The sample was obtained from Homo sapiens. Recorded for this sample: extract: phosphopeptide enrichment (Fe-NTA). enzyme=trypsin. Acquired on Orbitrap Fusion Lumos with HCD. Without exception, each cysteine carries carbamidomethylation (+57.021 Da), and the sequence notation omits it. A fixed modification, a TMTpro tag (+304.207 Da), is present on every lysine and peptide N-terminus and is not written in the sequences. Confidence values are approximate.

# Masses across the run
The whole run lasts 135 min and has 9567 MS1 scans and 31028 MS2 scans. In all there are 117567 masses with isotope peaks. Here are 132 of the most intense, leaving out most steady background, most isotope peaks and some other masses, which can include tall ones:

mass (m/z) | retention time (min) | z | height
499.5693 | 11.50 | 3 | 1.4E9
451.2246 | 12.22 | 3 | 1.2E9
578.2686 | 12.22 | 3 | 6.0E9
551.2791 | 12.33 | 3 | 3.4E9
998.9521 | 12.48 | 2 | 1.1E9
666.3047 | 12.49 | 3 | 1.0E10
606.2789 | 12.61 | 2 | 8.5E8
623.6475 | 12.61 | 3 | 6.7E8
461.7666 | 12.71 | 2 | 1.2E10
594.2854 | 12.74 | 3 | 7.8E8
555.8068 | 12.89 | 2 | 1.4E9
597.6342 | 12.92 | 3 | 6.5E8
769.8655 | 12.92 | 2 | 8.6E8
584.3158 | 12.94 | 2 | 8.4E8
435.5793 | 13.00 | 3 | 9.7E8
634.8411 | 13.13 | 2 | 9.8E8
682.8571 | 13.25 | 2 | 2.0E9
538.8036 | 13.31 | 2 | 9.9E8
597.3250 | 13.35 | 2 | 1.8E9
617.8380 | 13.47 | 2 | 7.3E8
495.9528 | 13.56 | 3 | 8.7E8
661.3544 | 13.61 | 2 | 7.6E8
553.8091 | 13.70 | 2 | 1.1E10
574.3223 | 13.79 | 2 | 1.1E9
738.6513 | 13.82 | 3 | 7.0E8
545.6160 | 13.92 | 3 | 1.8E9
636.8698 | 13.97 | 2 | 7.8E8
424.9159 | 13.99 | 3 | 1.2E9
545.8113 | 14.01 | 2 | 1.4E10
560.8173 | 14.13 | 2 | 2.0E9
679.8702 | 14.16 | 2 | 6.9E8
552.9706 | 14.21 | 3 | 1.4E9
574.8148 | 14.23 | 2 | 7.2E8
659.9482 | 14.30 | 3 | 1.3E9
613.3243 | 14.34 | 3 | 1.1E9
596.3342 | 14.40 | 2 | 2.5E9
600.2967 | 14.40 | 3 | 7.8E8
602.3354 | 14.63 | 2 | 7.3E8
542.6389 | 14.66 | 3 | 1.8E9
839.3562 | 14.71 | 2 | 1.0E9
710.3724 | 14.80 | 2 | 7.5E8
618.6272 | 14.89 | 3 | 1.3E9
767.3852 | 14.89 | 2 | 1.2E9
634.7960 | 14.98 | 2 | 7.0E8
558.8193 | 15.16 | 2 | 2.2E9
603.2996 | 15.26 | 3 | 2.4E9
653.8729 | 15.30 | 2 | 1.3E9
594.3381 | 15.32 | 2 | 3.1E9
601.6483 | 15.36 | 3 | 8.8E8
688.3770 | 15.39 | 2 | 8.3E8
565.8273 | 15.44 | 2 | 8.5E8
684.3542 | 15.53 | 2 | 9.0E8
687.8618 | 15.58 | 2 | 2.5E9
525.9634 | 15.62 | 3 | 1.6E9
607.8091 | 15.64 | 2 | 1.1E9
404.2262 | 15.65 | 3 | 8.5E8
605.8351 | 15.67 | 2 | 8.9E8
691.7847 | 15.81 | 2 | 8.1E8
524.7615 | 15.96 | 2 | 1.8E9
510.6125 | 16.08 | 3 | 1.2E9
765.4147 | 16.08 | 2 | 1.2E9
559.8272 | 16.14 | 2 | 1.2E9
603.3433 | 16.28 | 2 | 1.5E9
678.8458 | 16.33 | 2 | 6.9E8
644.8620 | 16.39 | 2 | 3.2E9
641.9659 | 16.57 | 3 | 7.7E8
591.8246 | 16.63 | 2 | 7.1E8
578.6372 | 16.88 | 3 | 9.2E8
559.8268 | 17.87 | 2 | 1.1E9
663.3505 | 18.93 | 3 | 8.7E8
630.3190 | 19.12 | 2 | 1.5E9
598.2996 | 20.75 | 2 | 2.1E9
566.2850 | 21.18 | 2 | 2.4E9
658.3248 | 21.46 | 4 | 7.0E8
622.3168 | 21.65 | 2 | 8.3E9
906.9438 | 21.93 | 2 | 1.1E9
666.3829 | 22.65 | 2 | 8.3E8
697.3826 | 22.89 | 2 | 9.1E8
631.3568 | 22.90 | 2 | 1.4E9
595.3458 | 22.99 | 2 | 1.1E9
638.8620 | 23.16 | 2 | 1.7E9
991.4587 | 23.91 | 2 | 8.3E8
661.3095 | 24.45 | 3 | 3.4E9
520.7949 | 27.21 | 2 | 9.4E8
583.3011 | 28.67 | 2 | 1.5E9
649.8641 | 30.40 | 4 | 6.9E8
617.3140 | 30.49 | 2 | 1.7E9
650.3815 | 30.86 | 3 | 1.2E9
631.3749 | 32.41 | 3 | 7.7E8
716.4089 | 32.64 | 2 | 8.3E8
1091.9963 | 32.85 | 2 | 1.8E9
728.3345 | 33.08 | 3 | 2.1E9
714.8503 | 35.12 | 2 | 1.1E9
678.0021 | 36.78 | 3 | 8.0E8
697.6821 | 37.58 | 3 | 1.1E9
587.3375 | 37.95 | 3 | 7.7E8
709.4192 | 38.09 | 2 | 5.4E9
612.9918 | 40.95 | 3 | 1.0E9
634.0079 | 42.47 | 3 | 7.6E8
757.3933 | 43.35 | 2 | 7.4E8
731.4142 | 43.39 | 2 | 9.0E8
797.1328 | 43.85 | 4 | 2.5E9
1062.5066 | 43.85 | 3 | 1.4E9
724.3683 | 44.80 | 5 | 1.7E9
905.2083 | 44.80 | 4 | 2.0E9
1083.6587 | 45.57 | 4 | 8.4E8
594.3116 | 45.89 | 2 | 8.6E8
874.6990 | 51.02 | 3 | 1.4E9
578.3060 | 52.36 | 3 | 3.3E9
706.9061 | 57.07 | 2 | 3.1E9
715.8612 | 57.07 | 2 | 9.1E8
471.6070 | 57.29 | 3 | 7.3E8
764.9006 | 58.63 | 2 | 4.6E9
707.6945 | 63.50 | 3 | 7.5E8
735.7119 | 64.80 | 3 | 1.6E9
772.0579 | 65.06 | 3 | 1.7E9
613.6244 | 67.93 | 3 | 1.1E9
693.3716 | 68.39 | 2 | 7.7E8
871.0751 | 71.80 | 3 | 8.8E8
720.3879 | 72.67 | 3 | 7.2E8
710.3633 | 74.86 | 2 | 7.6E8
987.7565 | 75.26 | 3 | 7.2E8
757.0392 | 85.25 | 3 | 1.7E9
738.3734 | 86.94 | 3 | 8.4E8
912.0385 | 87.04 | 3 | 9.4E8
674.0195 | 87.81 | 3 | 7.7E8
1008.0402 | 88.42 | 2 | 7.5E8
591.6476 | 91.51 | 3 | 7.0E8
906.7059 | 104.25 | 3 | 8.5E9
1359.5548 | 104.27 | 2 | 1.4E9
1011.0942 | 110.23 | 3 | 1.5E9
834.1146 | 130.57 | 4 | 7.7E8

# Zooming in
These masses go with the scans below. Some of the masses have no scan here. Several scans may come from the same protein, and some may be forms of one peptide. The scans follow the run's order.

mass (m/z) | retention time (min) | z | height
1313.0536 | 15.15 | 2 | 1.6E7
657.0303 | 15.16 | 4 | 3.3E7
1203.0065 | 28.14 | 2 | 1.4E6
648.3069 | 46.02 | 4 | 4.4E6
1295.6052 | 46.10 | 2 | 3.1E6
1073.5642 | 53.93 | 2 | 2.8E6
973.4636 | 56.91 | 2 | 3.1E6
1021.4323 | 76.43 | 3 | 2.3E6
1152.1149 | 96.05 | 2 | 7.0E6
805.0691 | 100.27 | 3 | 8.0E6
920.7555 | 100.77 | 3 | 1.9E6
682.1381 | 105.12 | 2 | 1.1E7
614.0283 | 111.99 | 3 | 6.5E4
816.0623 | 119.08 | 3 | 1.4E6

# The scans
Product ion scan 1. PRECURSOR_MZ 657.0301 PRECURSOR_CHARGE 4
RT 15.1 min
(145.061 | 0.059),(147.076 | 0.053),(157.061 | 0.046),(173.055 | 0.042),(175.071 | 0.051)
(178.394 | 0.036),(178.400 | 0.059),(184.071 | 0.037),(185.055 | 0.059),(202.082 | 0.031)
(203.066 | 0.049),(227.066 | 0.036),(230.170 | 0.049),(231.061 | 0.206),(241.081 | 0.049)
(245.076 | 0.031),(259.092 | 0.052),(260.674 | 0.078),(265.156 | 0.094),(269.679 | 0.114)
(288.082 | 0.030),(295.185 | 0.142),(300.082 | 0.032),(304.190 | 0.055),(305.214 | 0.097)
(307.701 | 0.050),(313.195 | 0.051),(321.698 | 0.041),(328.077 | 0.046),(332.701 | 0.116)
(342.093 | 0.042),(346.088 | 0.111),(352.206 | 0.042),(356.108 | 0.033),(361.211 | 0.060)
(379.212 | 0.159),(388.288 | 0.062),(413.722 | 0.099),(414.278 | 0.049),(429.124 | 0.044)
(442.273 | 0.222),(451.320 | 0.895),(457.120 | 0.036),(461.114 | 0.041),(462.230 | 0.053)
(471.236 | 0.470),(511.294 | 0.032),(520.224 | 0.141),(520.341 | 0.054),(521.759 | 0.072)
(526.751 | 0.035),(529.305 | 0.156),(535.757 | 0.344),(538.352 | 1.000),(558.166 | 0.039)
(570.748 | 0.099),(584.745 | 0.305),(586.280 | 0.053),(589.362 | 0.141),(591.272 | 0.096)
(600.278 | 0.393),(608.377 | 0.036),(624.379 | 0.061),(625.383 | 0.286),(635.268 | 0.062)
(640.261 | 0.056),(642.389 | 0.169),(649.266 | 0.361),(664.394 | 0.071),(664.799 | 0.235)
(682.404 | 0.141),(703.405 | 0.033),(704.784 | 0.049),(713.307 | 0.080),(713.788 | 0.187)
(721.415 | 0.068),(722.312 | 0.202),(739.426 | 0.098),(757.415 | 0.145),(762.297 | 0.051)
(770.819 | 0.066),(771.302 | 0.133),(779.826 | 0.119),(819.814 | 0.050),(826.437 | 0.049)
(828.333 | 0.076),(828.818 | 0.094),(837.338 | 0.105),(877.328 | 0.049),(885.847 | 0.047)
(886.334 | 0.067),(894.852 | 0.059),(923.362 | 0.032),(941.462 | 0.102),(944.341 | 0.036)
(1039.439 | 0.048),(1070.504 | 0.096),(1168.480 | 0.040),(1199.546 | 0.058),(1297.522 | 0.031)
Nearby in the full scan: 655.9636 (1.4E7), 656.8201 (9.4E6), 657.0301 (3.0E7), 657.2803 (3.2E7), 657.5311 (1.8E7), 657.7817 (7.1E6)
Rank 1: HSLDS(+79.97)DEEEDDDDGGSSK [very strong, 99%]
Peak identities: 145.061 int(GS), 147.076 int(SS-CO), 157.061 int(SS-H2O), 173.055 int(DG), 175.071 int(SS), 184.071 int(GGS-H2O), 202.082 int(GGS), 203.066 int(DD-CO), 227.066 int(DE-H2O), 231.061 int(DD), 241.081 int(EE-H2O), 245.076 int(DE), 259.092 int(EE), 260.674 y2-H2O++, 265.156 b2++, 269.679 y2++, 288.082 int(DDG), 304.190 y3-H2O++, 305.214 whole tag, 313.195 y3++, 321.698 b3++, 332.701 y4-H2O++, 346.088 int(DDD), 361.211 y5-H2O++, 379.212 b4++, 413.722 b5-H3PO4++, 414.278 a1, 442.273 b1, 451.320 y1, 461.114 int(DDDD), 471.236 b6-H3PO4++, 511.294 b2-H2O, 520.224 b6++, 520.341 y2-H2O, 529.305 b2, 535.757 b7-H3PO4++, 538.352 y2, 584.745 b7++, 624.379 b3-H2O, 625.383 y3, 640.261 b8-H2O++, 642.389 b3, 649.266 b8++, 664.394 y4-H2O, 682.404 y4, 704.784 b9-H2O++, 713.788 b9++, 721.415 y5-H2O, 722.312 b10-H3PO4++, 739.426 y5, 757.415 b4, 762.297 b10-H2O++, 771.302 b10++, 779.826 b11-H3PO4++, 819.814 b11-H2O++, 826.437 b5-H3PO4, 828.818 b11++, 837.338 b12-H3PO4++, 877.328 b12-H2O++, 886.334 b12++, 894.852 b13-H3PO4++, 923.362 b14-H3PO4++, 941.462 b6-H3PO4, 1039.439 b6, 1070.504 b7-H3PO4, 1168.480 b7, 1297.522 b8

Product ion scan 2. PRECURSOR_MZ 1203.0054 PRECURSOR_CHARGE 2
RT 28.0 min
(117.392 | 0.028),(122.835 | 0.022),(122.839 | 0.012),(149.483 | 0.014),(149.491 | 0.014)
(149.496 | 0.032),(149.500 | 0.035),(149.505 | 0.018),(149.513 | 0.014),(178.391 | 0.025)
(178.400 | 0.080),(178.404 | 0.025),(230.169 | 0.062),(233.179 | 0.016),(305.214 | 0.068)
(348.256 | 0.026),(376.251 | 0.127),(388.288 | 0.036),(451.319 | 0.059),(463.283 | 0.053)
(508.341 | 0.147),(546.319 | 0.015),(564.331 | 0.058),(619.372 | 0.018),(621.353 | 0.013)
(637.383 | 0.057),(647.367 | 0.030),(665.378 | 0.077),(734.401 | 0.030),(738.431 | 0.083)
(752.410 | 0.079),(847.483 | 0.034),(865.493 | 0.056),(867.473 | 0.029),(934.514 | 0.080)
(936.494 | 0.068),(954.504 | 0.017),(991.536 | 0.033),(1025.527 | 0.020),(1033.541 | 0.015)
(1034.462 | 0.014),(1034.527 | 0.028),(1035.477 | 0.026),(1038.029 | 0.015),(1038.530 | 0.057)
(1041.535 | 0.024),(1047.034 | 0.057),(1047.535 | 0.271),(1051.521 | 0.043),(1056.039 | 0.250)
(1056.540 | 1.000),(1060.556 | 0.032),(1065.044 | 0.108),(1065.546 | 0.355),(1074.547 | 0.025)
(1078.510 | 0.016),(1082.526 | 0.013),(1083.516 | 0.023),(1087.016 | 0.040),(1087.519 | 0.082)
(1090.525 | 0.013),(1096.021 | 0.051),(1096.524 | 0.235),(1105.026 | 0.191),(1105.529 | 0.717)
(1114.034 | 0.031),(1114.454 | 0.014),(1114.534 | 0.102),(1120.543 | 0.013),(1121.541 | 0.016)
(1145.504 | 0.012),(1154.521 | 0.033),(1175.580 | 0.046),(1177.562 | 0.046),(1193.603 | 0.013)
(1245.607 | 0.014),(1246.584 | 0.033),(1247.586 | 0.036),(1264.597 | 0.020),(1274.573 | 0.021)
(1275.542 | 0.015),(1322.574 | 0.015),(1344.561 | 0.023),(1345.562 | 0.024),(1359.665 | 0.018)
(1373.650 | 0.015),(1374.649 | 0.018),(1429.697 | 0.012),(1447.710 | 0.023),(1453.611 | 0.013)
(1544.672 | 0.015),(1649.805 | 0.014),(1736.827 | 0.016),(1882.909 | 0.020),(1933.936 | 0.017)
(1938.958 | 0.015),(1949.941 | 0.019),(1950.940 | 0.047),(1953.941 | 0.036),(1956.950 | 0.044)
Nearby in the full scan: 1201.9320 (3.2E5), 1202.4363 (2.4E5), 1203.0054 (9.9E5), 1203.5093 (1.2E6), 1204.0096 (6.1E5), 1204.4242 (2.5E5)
Rank 1: unknown

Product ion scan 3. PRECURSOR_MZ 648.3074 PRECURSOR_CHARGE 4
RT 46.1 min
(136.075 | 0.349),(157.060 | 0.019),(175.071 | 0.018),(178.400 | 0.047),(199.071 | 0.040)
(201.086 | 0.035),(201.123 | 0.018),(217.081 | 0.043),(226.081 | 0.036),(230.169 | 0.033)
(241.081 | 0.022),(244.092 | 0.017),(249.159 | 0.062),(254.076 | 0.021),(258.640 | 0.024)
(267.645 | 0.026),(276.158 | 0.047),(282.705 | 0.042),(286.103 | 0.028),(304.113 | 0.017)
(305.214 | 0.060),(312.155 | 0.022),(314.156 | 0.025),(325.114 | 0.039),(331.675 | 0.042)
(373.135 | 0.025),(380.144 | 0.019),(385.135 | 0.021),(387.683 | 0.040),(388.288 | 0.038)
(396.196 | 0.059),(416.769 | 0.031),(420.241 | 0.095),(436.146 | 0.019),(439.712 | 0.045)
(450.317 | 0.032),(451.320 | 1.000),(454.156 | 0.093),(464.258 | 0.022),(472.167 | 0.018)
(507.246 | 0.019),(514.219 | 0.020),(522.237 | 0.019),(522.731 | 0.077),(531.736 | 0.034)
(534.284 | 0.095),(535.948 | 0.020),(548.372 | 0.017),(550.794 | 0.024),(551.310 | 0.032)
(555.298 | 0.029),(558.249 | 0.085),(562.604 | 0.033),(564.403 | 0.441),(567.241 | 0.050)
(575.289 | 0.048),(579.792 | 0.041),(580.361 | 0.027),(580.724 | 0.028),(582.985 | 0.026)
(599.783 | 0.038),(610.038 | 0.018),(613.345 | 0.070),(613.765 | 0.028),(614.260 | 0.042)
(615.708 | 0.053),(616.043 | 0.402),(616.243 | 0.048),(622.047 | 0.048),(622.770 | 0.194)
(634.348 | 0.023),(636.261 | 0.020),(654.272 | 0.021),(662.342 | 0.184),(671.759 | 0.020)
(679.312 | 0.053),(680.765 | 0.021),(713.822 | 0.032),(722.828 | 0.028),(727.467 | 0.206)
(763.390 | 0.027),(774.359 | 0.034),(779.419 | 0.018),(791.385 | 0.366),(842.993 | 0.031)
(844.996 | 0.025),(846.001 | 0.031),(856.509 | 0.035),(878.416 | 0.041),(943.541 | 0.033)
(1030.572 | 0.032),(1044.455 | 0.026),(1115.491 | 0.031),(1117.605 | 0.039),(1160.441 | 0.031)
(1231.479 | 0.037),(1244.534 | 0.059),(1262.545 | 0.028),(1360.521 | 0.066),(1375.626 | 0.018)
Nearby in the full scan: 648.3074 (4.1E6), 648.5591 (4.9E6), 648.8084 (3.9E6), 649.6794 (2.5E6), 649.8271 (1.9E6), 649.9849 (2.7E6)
Rank 1: DNQESS(+79.97)DAELSSSEYIK [very strong, 98%]
Peak identities: 136.075 immonium Y, 157.060 int(SS-H2O), 175.071 int(SS), 199.071 int(ES-H2O), 201.086 int(AE), 201.123 int(LS), 217.081 int(ES), 282.705 y2++, 286.103 int(SSE-H2O), 304.113 int(SSE), 305.214 whole tag, 380.144 int(SEY), 420.241 b1, 451.320 y1, 534.284 b2, 550.794 y7-NH3++, 564.403 y2, 634.348 a3, 662.342 b3, 727.467 y3, 763.390 a4, 774.359 b4-NH3, 791.385 b4, 856.509 y4, 878.416 b5, 943.541 y5, 1030.572 y6, 1117.605 y7, 1160.441 b7, 1231.479 b8, 1262.545 b9-H3PO4, 1360.521 b9, 1375.626 b10-H3PO4

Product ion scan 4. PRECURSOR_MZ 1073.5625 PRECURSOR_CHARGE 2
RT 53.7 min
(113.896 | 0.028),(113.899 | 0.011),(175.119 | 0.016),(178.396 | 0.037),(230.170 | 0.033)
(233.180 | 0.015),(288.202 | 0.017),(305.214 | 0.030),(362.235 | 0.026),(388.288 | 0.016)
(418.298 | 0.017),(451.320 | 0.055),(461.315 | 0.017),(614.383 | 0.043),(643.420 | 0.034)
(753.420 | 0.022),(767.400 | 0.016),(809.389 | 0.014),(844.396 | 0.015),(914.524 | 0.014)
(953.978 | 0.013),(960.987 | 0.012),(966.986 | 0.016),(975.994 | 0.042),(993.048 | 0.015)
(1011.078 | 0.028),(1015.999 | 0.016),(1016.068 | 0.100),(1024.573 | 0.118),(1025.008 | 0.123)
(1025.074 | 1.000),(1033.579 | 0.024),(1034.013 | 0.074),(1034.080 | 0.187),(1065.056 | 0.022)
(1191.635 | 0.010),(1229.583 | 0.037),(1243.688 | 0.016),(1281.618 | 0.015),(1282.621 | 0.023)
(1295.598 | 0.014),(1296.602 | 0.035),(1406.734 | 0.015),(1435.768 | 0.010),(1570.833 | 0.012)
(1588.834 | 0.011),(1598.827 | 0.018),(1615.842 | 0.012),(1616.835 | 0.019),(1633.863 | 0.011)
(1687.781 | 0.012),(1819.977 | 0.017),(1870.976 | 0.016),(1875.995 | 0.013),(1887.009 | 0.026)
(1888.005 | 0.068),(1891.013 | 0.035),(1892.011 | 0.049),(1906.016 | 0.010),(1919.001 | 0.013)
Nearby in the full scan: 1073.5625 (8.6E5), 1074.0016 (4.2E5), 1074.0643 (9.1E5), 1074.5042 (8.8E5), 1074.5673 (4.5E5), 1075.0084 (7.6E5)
Rank 1: RLS(+79.97)SQFENSVYK [weak, 55%] / RLSS(+79.97)QFENSVYK [very weak, 35%]
Peak identities (top candidate): 305.214 whole tag, 451.320 y1, 461.315 b1, 614.383 y2, 643.420 b3-H3PO4, 914.524 y5, 1024.573 prec-H3PO4++, 1065.056 prec-NH3++

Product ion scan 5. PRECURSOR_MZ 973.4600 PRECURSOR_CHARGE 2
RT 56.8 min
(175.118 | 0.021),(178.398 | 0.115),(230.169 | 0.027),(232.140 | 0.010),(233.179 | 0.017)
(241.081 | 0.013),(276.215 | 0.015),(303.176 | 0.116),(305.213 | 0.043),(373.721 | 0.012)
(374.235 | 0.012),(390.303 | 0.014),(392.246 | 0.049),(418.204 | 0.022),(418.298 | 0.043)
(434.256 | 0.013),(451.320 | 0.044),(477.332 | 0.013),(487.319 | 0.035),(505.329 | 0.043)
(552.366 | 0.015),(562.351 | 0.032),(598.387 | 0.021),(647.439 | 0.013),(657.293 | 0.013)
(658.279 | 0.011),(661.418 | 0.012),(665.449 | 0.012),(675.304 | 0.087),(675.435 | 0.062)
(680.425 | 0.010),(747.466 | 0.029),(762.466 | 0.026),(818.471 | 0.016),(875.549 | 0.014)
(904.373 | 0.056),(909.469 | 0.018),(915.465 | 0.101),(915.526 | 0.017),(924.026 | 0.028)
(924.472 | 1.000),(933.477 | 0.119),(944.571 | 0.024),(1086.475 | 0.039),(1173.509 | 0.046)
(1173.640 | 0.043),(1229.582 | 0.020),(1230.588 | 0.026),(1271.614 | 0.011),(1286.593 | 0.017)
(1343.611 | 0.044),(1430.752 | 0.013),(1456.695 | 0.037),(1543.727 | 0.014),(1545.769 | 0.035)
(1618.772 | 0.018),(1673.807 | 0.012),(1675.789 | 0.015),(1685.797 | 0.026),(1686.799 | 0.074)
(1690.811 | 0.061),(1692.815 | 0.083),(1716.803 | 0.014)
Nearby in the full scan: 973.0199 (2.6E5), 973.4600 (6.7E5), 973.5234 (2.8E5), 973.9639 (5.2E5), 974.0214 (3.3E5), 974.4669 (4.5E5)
Rank 1: SLGLSLS(+79.97)GGDQEDAGR [very strong, 99%]
Peak identities: 175.118 y1, 232.140 y2, 303.176 y3, 305.213 whole tag, 392.246 b1, 418.204 y4, 477.332 a2, 487.319 b2-H2O, 505.329 b2, 562.351 b3, 647.439 a4, 657.293 y6-H2O, 658.279 y6-NH3, 675.304 y6, 675.435 b4, 762.466 b5, 875.549 b6, 904.373 y9, 924.472 prec-H3PO4++, 944.571 b7-H3PO4, 1086.475 y11-H3PO4, 1173.509 y12-H3PO4, 1173.640 b10-H3PO4, 1271.614 b10, 1286.593 y13-H3PO4, 1343.611 y14-H3PO4, 1430.752 b12-H3PO4, 1456.695 y15-H3PO4, 1545.769 b13-H3PO4

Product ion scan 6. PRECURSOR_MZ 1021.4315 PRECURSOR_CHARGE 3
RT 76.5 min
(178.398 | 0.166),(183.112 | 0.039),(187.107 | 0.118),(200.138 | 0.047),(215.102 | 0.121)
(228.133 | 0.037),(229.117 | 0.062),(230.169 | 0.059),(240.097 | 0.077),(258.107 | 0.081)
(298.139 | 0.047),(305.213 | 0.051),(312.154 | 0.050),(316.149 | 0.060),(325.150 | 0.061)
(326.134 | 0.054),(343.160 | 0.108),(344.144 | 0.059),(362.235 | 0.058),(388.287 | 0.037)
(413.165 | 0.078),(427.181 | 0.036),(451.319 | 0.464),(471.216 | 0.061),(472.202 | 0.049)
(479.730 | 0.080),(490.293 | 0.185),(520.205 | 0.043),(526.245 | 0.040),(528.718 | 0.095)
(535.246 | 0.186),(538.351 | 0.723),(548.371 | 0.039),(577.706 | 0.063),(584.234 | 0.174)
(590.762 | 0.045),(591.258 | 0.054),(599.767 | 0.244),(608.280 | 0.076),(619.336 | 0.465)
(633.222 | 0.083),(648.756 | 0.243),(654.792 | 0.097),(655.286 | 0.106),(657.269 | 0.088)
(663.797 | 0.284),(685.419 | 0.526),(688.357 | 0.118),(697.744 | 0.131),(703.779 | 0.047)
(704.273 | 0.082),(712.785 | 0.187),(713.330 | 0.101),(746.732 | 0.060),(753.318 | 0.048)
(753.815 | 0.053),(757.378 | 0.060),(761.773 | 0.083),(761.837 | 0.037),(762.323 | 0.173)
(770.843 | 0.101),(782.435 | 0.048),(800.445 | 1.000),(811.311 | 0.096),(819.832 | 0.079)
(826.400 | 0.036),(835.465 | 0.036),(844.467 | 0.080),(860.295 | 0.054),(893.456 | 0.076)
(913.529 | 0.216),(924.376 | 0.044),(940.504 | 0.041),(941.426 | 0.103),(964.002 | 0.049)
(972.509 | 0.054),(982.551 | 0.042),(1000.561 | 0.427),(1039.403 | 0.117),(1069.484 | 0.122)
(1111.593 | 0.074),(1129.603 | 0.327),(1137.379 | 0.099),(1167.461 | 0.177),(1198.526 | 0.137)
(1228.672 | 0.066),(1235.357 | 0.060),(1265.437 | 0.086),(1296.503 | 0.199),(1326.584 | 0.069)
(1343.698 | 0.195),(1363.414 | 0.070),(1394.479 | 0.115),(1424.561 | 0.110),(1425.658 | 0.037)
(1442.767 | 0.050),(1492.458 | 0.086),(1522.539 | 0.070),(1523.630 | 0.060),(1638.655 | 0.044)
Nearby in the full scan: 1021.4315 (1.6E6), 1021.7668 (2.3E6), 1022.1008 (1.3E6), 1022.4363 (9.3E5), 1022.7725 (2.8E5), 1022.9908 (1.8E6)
Rank 1: GQES(+79.97)S(+79.97)S(+79.97)DQEQVDVESIDFSK [very strong, 99%]
Peak identities: 187.107 int(VD-CO), 200.138 int(QV-CO), 215.102 int(VD), 228.133 int(QV), 229.117 int(VE), 240.097 int(QE-H2O), 258.107 int(QE), 298.139 int(VES-H2O), 305.213 whole tag, 316.149 int(VES), 326.134 int(DVE-H2O), 343.160 int(QVD), 344.144 int(DVE), 362.235 b1, 451.319 y1, 472.202 int(EQVD), 490.293 b2, 538.351 y2, 619.336 b3, 685.419 y3, 688.357 b4-H3PO4, 782.435 y4-H2O, 800.445 y4, 913.529 y5, 982.551 y6-H2O, 1000.561 y6, 1111.593 y7-H2O, 1129.603 y7, 1137.379 b7-H3PO4, 1228.672 y8, 1235.357 b7, 1265.437 b8-H3PO4, 1343.698 y9, 1363.414 b8, 1394.479 b9-H3PO4, 1442.767 y10, 1492.458 b9, 1522.539 b10-H3PO4

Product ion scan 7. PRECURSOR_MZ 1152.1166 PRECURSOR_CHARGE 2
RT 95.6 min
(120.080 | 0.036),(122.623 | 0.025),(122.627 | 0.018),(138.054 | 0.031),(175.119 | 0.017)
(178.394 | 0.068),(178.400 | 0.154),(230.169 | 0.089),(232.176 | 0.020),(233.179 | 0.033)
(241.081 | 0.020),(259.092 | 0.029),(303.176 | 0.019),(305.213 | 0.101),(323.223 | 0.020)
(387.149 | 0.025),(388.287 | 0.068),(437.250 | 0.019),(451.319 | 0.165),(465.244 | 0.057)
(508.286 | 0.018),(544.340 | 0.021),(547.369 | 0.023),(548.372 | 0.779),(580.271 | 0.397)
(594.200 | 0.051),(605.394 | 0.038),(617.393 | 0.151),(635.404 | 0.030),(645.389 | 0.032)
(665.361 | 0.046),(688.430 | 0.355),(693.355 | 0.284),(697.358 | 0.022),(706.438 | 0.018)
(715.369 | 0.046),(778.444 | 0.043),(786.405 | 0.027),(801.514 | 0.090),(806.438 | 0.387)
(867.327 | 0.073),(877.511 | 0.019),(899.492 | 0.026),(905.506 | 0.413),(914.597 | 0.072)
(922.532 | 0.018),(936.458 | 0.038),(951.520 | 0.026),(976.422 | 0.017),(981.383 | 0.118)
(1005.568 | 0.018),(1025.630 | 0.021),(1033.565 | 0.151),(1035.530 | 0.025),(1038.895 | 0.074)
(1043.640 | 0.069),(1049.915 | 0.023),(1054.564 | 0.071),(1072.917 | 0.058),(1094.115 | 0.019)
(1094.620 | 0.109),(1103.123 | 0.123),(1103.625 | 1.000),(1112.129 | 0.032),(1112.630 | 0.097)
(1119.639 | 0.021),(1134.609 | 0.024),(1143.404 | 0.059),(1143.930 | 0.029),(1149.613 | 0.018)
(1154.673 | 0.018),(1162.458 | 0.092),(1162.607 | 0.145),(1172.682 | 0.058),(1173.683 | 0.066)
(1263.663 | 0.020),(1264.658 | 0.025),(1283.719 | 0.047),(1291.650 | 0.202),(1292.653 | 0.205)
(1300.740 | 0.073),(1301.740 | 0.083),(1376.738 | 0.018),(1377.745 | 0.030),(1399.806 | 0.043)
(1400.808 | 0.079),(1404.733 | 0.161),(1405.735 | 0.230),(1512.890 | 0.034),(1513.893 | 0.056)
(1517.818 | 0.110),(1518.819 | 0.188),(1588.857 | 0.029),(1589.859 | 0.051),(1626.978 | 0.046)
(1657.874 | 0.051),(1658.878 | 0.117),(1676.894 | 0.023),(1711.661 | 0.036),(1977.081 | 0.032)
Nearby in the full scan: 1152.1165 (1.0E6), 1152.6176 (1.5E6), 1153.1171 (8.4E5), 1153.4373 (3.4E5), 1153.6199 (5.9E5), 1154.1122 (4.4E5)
Rank 1: CDILVQEELLAS(+79.97)PK [very strong, 99%]
Peak identities: 241.081 int(EE-H2O), 259.092 int(EE), 305.213 whole tag, 387.149 int(QEE), 437.250 a1, 451.319 y1, 465.244 b1, 548.372 y2, 580.271 b2, 617.393 y3-H3PO4, 665.361 a3, 688.430 y4-H3PO4, 693.355 b3, 697.358 y3-H2O, 715.369 y3, 778.444 a4, 786.405 y4, 801.514 y5-H3PO4, 806.438 b4, 877.511 a5, 899.492 y5, 905.506 b5, 914.597 y6-H3PO4, 1005.568 a6, 1033.565 b6, 1043.640 y7-H3PO4, 1103.123 prec-H3PO4++, 1134.609 a7, 1162.607 b7, 1172.682 y8-H3PO4, 1173.683 y8-H3PO4 13C, 1263.663 a8, 1264.658 a8 13C, 1291.650 b8, 1292.653 b8 13C, 1300.740 y9-H3PO4, 1301.740 y9-H3PO4 13C, 1376.738 a9, 1377.745 a9 13C, 1399.806 y10-H3PO4, 1404.733 b9, 1405.735 b9 13C, 1512.890 y11-H3PO4, 1513.893 y11-H3PO4 13C, 1517.818 b10, 1518.819 b10 13C, 1588.857 b11, 1589.859 b11 13C, 1657.874 b12-H3PO4

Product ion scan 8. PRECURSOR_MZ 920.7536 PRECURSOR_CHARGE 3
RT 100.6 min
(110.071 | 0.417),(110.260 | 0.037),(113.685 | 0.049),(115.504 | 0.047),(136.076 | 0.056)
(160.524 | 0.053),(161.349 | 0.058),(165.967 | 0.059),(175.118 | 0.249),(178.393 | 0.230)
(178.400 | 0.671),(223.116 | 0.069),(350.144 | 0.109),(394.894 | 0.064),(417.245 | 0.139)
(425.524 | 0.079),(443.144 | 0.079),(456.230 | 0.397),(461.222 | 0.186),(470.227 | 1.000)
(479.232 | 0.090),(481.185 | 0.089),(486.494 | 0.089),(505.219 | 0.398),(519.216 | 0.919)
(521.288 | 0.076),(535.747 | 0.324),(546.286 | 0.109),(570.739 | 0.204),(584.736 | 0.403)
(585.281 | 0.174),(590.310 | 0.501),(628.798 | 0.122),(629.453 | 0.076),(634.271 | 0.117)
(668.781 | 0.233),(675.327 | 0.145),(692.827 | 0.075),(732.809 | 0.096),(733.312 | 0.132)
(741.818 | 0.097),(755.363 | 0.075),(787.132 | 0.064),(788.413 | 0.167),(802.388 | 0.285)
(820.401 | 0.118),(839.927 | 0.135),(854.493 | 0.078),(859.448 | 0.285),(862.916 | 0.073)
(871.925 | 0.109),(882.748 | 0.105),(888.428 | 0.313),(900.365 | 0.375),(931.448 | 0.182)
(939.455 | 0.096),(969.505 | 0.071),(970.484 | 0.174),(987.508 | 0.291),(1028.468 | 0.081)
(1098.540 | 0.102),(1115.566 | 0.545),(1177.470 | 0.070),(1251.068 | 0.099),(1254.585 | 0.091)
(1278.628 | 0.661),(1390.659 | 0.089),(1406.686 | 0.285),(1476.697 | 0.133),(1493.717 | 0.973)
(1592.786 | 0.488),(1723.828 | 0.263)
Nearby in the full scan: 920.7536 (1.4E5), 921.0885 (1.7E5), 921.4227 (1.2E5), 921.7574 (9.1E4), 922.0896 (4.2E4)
Rank 1: SES(+79.97)PDHMVSQYQQALEEIER [strong, 95%]
Peak identities: 110.071 immonium H, 136.076 immonium Y, 175.118 y1, 350.144 int(PDH), 417.245 y3, 470.227 b6-H3PO4++, 481.185 int(PDHM), 519.216 b6++, 521.288 b2, 535.747 b7-H3PO4++, 546.286 y4, 584.736 b7++, 585.281 b8-H3PO4++, 590.310 b3-H3PO4, 628.798 b9-H3PO4++, 634.271 b8++, 668.781 b9-H2O++, 675.327 y5, 692.827 b10-H3PO4++, 732.809 b10-H2O++, 733.312 b10-H2O++ 13C, 741.818 b10++, 788.413 y6, 802.388 b5-H3PO4, 859.448 y7, 900.365 b5, 939.455 b6-H3PO4, 969.505 y8-H2O, 970.484 y8-NH3, 987.508 y8, 1028.468 y17-NH3++, 1098.540 y9-NH3, 1115.566 y9, 1278.628 y10, 1406.686 y11, 1476.697 y12-NH3, 1493.717 y12, 1592.786 y13, 1723.828 y14

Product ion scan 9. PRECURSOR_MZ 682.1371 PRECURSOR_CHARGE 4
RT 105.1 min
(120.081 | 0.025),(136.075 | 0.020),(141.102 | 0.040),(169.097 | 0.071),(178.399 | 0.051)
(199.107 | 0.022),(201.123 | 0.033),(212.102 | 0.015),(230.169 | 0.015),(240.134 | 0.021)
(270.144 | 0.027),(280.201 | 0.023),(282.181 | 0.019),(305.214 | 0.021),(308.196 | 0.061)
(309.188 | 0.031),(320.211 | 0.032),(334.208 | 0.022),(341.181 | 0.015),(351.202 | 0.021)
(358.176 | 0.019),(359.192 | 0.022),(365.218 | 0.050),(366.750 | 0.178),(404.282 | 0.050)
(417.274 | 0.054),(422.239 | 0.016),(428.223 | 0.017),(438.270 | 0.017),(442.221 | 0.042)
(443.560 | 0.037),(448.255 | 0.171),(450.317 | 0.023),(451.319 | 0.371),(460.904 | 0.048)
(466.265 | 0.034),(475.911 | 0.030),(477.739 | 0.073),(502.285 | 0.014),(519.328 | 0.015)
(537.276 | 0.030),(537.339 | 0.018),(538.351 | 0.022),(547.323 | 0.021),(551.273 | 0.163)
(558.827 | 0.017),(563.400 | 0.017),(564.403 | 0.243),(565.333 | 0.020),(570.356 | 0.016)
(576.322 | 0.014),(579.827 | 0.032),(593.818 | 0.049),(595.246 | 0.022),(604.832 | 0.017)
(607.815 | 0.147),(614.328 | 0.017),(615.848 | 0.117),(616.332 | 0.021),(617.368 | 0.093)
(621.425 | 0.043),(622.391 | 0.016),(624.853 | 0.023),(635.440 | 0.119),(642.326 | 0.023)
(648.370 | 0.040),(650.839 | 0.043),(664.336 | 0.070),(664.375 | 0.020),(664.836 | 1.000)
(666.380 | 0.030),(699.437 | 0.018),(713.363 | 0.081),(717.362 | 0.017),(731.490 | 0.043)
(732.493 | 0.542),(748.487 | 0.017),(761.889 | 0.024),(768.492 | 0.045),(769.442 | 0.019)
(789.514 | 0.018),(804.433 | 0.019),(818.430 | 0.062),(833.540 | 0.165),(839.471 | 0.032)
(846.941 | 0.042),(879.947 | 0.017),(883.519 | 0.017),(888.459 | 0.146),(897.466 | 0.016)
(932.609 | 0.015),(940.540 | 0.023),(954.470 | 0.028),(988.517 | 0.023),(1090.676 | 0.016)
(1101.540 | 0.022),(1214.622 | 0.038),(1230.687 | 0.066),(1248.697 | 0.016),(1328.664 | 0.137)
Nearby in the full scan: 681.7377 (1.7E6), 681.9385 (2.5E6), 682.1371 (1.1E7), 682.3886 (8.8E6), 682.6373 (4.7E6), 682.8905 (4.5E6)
Rank 1: RSS(+79.97)PAAFINPPIGTVTPALK [strong, 85%] / RS(+79.97)SPAAFINPPIGTVTPALK [very weak, 15%]
Peak identities (top candidate): 120.081 immonium F, 141.102 int(PA-CO), 169.097 int(PA), 199.107 int(TP), 201.123 int(TV), 212.102 int(NP), 240.134 int(PAA), 270.144 int(TPA), 282.181 int(PAL), 305.214 whole tag, 308.196 int(PPI), 309.188 b3-H3PO4++, 358.176 b3++, 359.192 int(GTVT), 365.218 int(PPIG), 366.750 y4++, 417.274 y5++, 422.239 int(INPP), 442.221 b5++, 451.319 y1, 466.265 int(PPIGT), 477.739 b6++, 502.285 b7-H3PO4++, 551.273 b7++, 558.827 b8-H3PO4++, 564.403 y2, 565.333 int(PPIGTV), 607.815 b8++, 614.328 int(PAAFIN), 615.848 b9-H3PO4++, 617.368 b3-H3PO4, 635.440 y3, 664.375 b10-H3PO4++, 664.836 b9++, 699.437 y11++, 713.363 b10++, 732.493 y4, 761.889 b11++, 769.442 b12-H3PO4++, 818.430 b12++, 833.540 y5, 846.941 b13++, 888.459 b14-H2O++, 897.466 b14++, 932.609 y6, 954.470 b6, 988.517 b16-H2O++, 1090.676 y8, 1101.540 b7, 1214.622 b8, 1230.687 b9-H3PO4, 1328.664 b9

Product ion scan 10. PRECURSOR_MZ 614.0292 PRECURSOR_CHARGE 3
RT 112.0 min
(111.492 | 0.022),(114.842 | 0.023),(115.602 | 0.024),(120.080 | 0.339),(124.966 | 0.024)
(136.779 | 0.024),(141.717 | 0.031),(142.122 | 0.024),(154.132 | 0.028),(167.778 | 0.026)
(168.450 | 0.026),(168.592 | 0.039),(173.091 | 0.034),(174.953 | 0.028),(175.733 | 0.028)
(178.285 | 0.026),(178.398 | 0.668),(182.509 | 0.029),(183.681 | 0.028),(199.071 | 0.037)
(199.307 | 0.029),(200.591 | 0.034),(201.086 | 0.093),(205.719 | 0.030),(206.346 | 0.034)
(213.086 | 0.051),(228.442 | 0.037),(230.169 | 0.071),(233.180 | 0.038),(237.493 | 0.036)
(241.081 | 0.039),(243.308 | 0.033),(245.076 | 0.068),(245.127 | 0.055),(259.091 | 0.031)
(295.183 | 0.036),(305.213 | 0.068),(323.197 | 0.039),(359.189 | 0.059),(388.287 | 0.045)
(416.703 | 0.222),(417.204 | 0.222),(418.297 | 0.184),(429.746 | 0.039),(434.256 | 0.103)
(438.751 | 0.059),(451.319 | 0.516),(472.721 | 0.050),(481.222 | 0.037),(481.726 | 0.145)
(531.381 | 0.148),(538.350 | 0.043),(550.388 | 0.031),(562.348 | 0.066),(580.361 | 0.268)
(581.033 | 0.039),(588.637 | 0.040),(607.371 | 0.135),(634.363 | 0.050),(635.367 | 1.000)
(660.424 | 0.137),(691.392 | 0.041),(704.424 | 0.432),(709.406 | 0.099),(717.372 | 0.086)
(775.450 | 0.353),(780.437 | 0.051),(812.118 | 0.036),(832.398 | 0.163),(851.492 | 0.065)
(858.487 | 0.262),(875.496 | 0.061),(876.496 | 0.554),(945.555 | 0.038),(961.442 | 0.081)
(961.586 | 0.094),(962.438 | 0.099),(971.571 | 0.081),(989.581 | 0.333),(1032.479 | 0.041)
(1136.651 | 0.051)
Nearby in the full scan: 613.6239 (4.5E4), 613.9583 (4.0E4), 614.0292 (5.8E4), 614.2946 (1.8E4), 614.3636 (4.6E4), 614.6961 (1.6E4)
Rank 1: LLEDTLFPS(-18.01)SK [strong, 90%]
Peak identities: 120.080 immonium F, 245.076 int(ED), 245.127 int(FP), 295.183 y3-H2O++, 305.213 whole tag, 418.297 b1, 451.319 y1, 531.381 b2, 538.350 y2, 607.371 y3, 660.424 b3, 704.424 y4, 775.450 b4, 851.492 y5, 858.487 b5-H2O, 876.496 b5, 961.586 a6, 971.571 b6-H2O, 989.581 b6, 1136.651 b7

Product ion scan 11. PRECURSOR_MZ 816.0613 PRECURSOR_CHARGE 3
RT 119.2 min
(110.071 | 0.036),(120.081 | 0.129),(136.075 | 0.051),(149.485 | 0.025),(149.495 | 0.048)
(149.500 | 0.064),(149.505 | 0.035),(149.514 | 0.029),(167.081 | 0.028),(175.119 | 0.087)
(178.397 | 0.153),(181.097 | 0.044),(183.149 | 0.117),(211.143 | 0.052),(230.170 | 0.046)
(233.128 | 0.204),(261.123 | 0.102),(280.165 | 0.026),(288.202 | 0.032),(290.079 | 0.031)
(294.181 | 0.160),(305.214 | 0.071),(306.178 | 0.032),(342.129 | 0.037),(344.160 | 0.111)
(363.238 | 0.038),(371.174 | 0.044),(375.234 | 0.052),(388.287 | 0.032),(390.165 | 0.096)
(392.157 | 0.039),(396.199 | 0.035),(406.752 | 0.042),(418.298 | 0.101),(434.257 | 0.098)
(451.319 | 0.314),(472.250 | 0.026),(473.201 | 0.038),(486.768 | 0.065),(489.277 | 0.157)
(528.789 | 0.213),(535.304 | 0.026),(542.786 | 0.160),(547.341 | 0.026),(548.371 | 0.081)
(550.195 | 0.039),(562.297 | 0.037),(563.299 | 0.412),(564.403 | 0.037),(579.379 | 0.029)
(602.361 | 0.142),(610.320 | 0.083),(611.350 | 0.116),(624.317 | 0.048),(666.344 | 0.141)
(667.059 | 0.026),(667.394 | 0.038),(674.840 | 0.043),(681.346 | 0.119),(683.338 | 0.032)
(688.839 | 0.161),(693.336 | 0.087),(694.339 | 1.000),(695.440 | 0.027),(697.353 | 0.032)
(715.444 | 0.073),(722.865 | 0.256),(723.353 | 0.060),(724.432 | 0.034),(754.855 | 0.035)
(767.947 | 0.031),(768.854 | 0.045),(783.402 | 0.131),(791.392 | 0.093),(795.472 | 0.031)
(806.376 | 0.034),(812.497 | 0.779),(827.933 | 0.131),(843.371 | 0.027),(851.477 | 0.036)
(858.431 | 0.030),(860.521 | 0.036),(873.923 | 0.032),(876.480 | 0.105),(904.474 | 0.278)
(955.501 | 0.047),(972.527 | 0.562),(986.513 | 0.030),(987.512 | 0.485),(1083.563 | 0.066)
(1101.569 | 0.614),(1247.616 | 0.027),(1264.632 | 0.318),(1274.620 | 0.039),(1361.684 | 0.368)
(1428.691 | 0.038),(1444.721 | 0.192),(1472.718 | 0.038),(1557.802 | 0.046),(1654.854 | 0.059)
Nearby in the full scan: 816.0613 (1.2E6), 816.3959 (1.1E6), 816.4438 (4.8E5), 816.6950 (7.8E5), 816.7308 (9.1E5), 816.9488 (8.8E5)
Rank 1: EEMPIT(+79.97)PYECPLLNSLR [very strong, 99%]
Peak identities: 136.075 immonium Y, 175.119 y1, 183.149 int(PI-CO), 211.143 int(PI), 233.128 int(PY-CO), 261.123 int(PY), 288.202 y2, 290.079 int(EC), 305.214 whole tag, 371.174 int(CPL), 375.234 y3, 390.165 int(PYE), 392.157 int(PIT(+79.97)), 406.752 y7++, 434.257 b1, 472.250 y4-NH3, 486.768 y8++, 489.277 y4, 535.304 a2, 550.195 int(PYEC), 563.299 b2, 602.361 y5, 666.344 a3, 681.346 y11++, 694.339 b3, 715.444 y6, 722.865 y12-H3PO4++, 783.402 prec-H3PO4+++, 791.392 b4, 795.472 y7-NH3, 812.497 y7, 827.933 y14-H3PO4++, 876.480 a5, 904.474 b5, 955.501 y8-NH3, 972.527 y8, 987.512 b6-H3PO4, 1083.563 y9-H2O, 1101.569 y9, 1264.632 y10, 1361.684 y11, 1444.721 y12-H3PO4, 1557.802 y13-H3PO4, 1654.854 y14-H3PO4

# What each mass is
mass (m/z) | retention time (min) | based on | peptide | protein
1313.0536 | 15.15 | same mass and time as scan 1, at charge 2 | HSLDS(+79.97)DEEEDDDDGGSSK | CD2BP2
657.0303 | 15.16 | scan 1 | HSLDS(+79.97)DEEEDDDDGGSSK | CD2BP2
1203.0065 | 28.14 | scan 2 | no label | -
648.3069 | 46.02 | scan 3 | DNQESS(+79.97)DAELSSSEYIK | CHAMP1
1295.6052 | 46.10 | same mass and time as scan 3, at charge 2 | DNQESS(+79.97)DAELSSSEYIK | CHAMP1
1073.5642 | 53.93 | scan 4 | RLS(+79.97)SQFENSVYK (site uncertain) | MORC3
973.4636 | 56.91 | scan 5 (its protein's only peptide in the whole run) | SLGLSLS(+79.97)GGDQEDAGR | NAGK (rests on one peptide)
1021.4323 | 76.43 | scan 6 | GQES(+79.97)S(+79.97)S(+79.97)DQEQVDVESIDFSK | CHAMP1
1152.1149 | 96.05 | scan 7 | CDILVQEELLAS(+79.97)PK | CHAMP1
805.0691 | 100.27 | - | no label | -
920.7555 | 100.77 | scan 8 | SES(+79.97)PDHMVSQYQQALEEIER | MORC3
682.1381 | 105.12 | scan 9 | RSS(+79.97)PAAFINPPIGTVTPALK (site uncertain) | POLDIP3
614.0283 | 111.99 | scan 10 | LLEDTLFPS(-18.01)SK | CHAMP1
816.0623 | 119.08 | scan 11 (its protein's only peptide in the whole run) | EEMPIT(+79.97)PYECPLLNSLR | KCTD7 (rests on one peptide)

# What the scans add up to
- Scans 3, 6, 7 and 10: 4 peptides of Chromosome alignment-maintaining phosphoprotein 1 (CHAMP1, Q96JM3). These scans cover residues 592-605, 607-617, 622-638 and 648-667 of its 812 residues.
- Scans 4 and 8: 2 peptides of MORC family CW-type zinc finger protein 3 (MORC3, Q14149). These scans cover residues 558-569 and 763-782 of its 939 residues.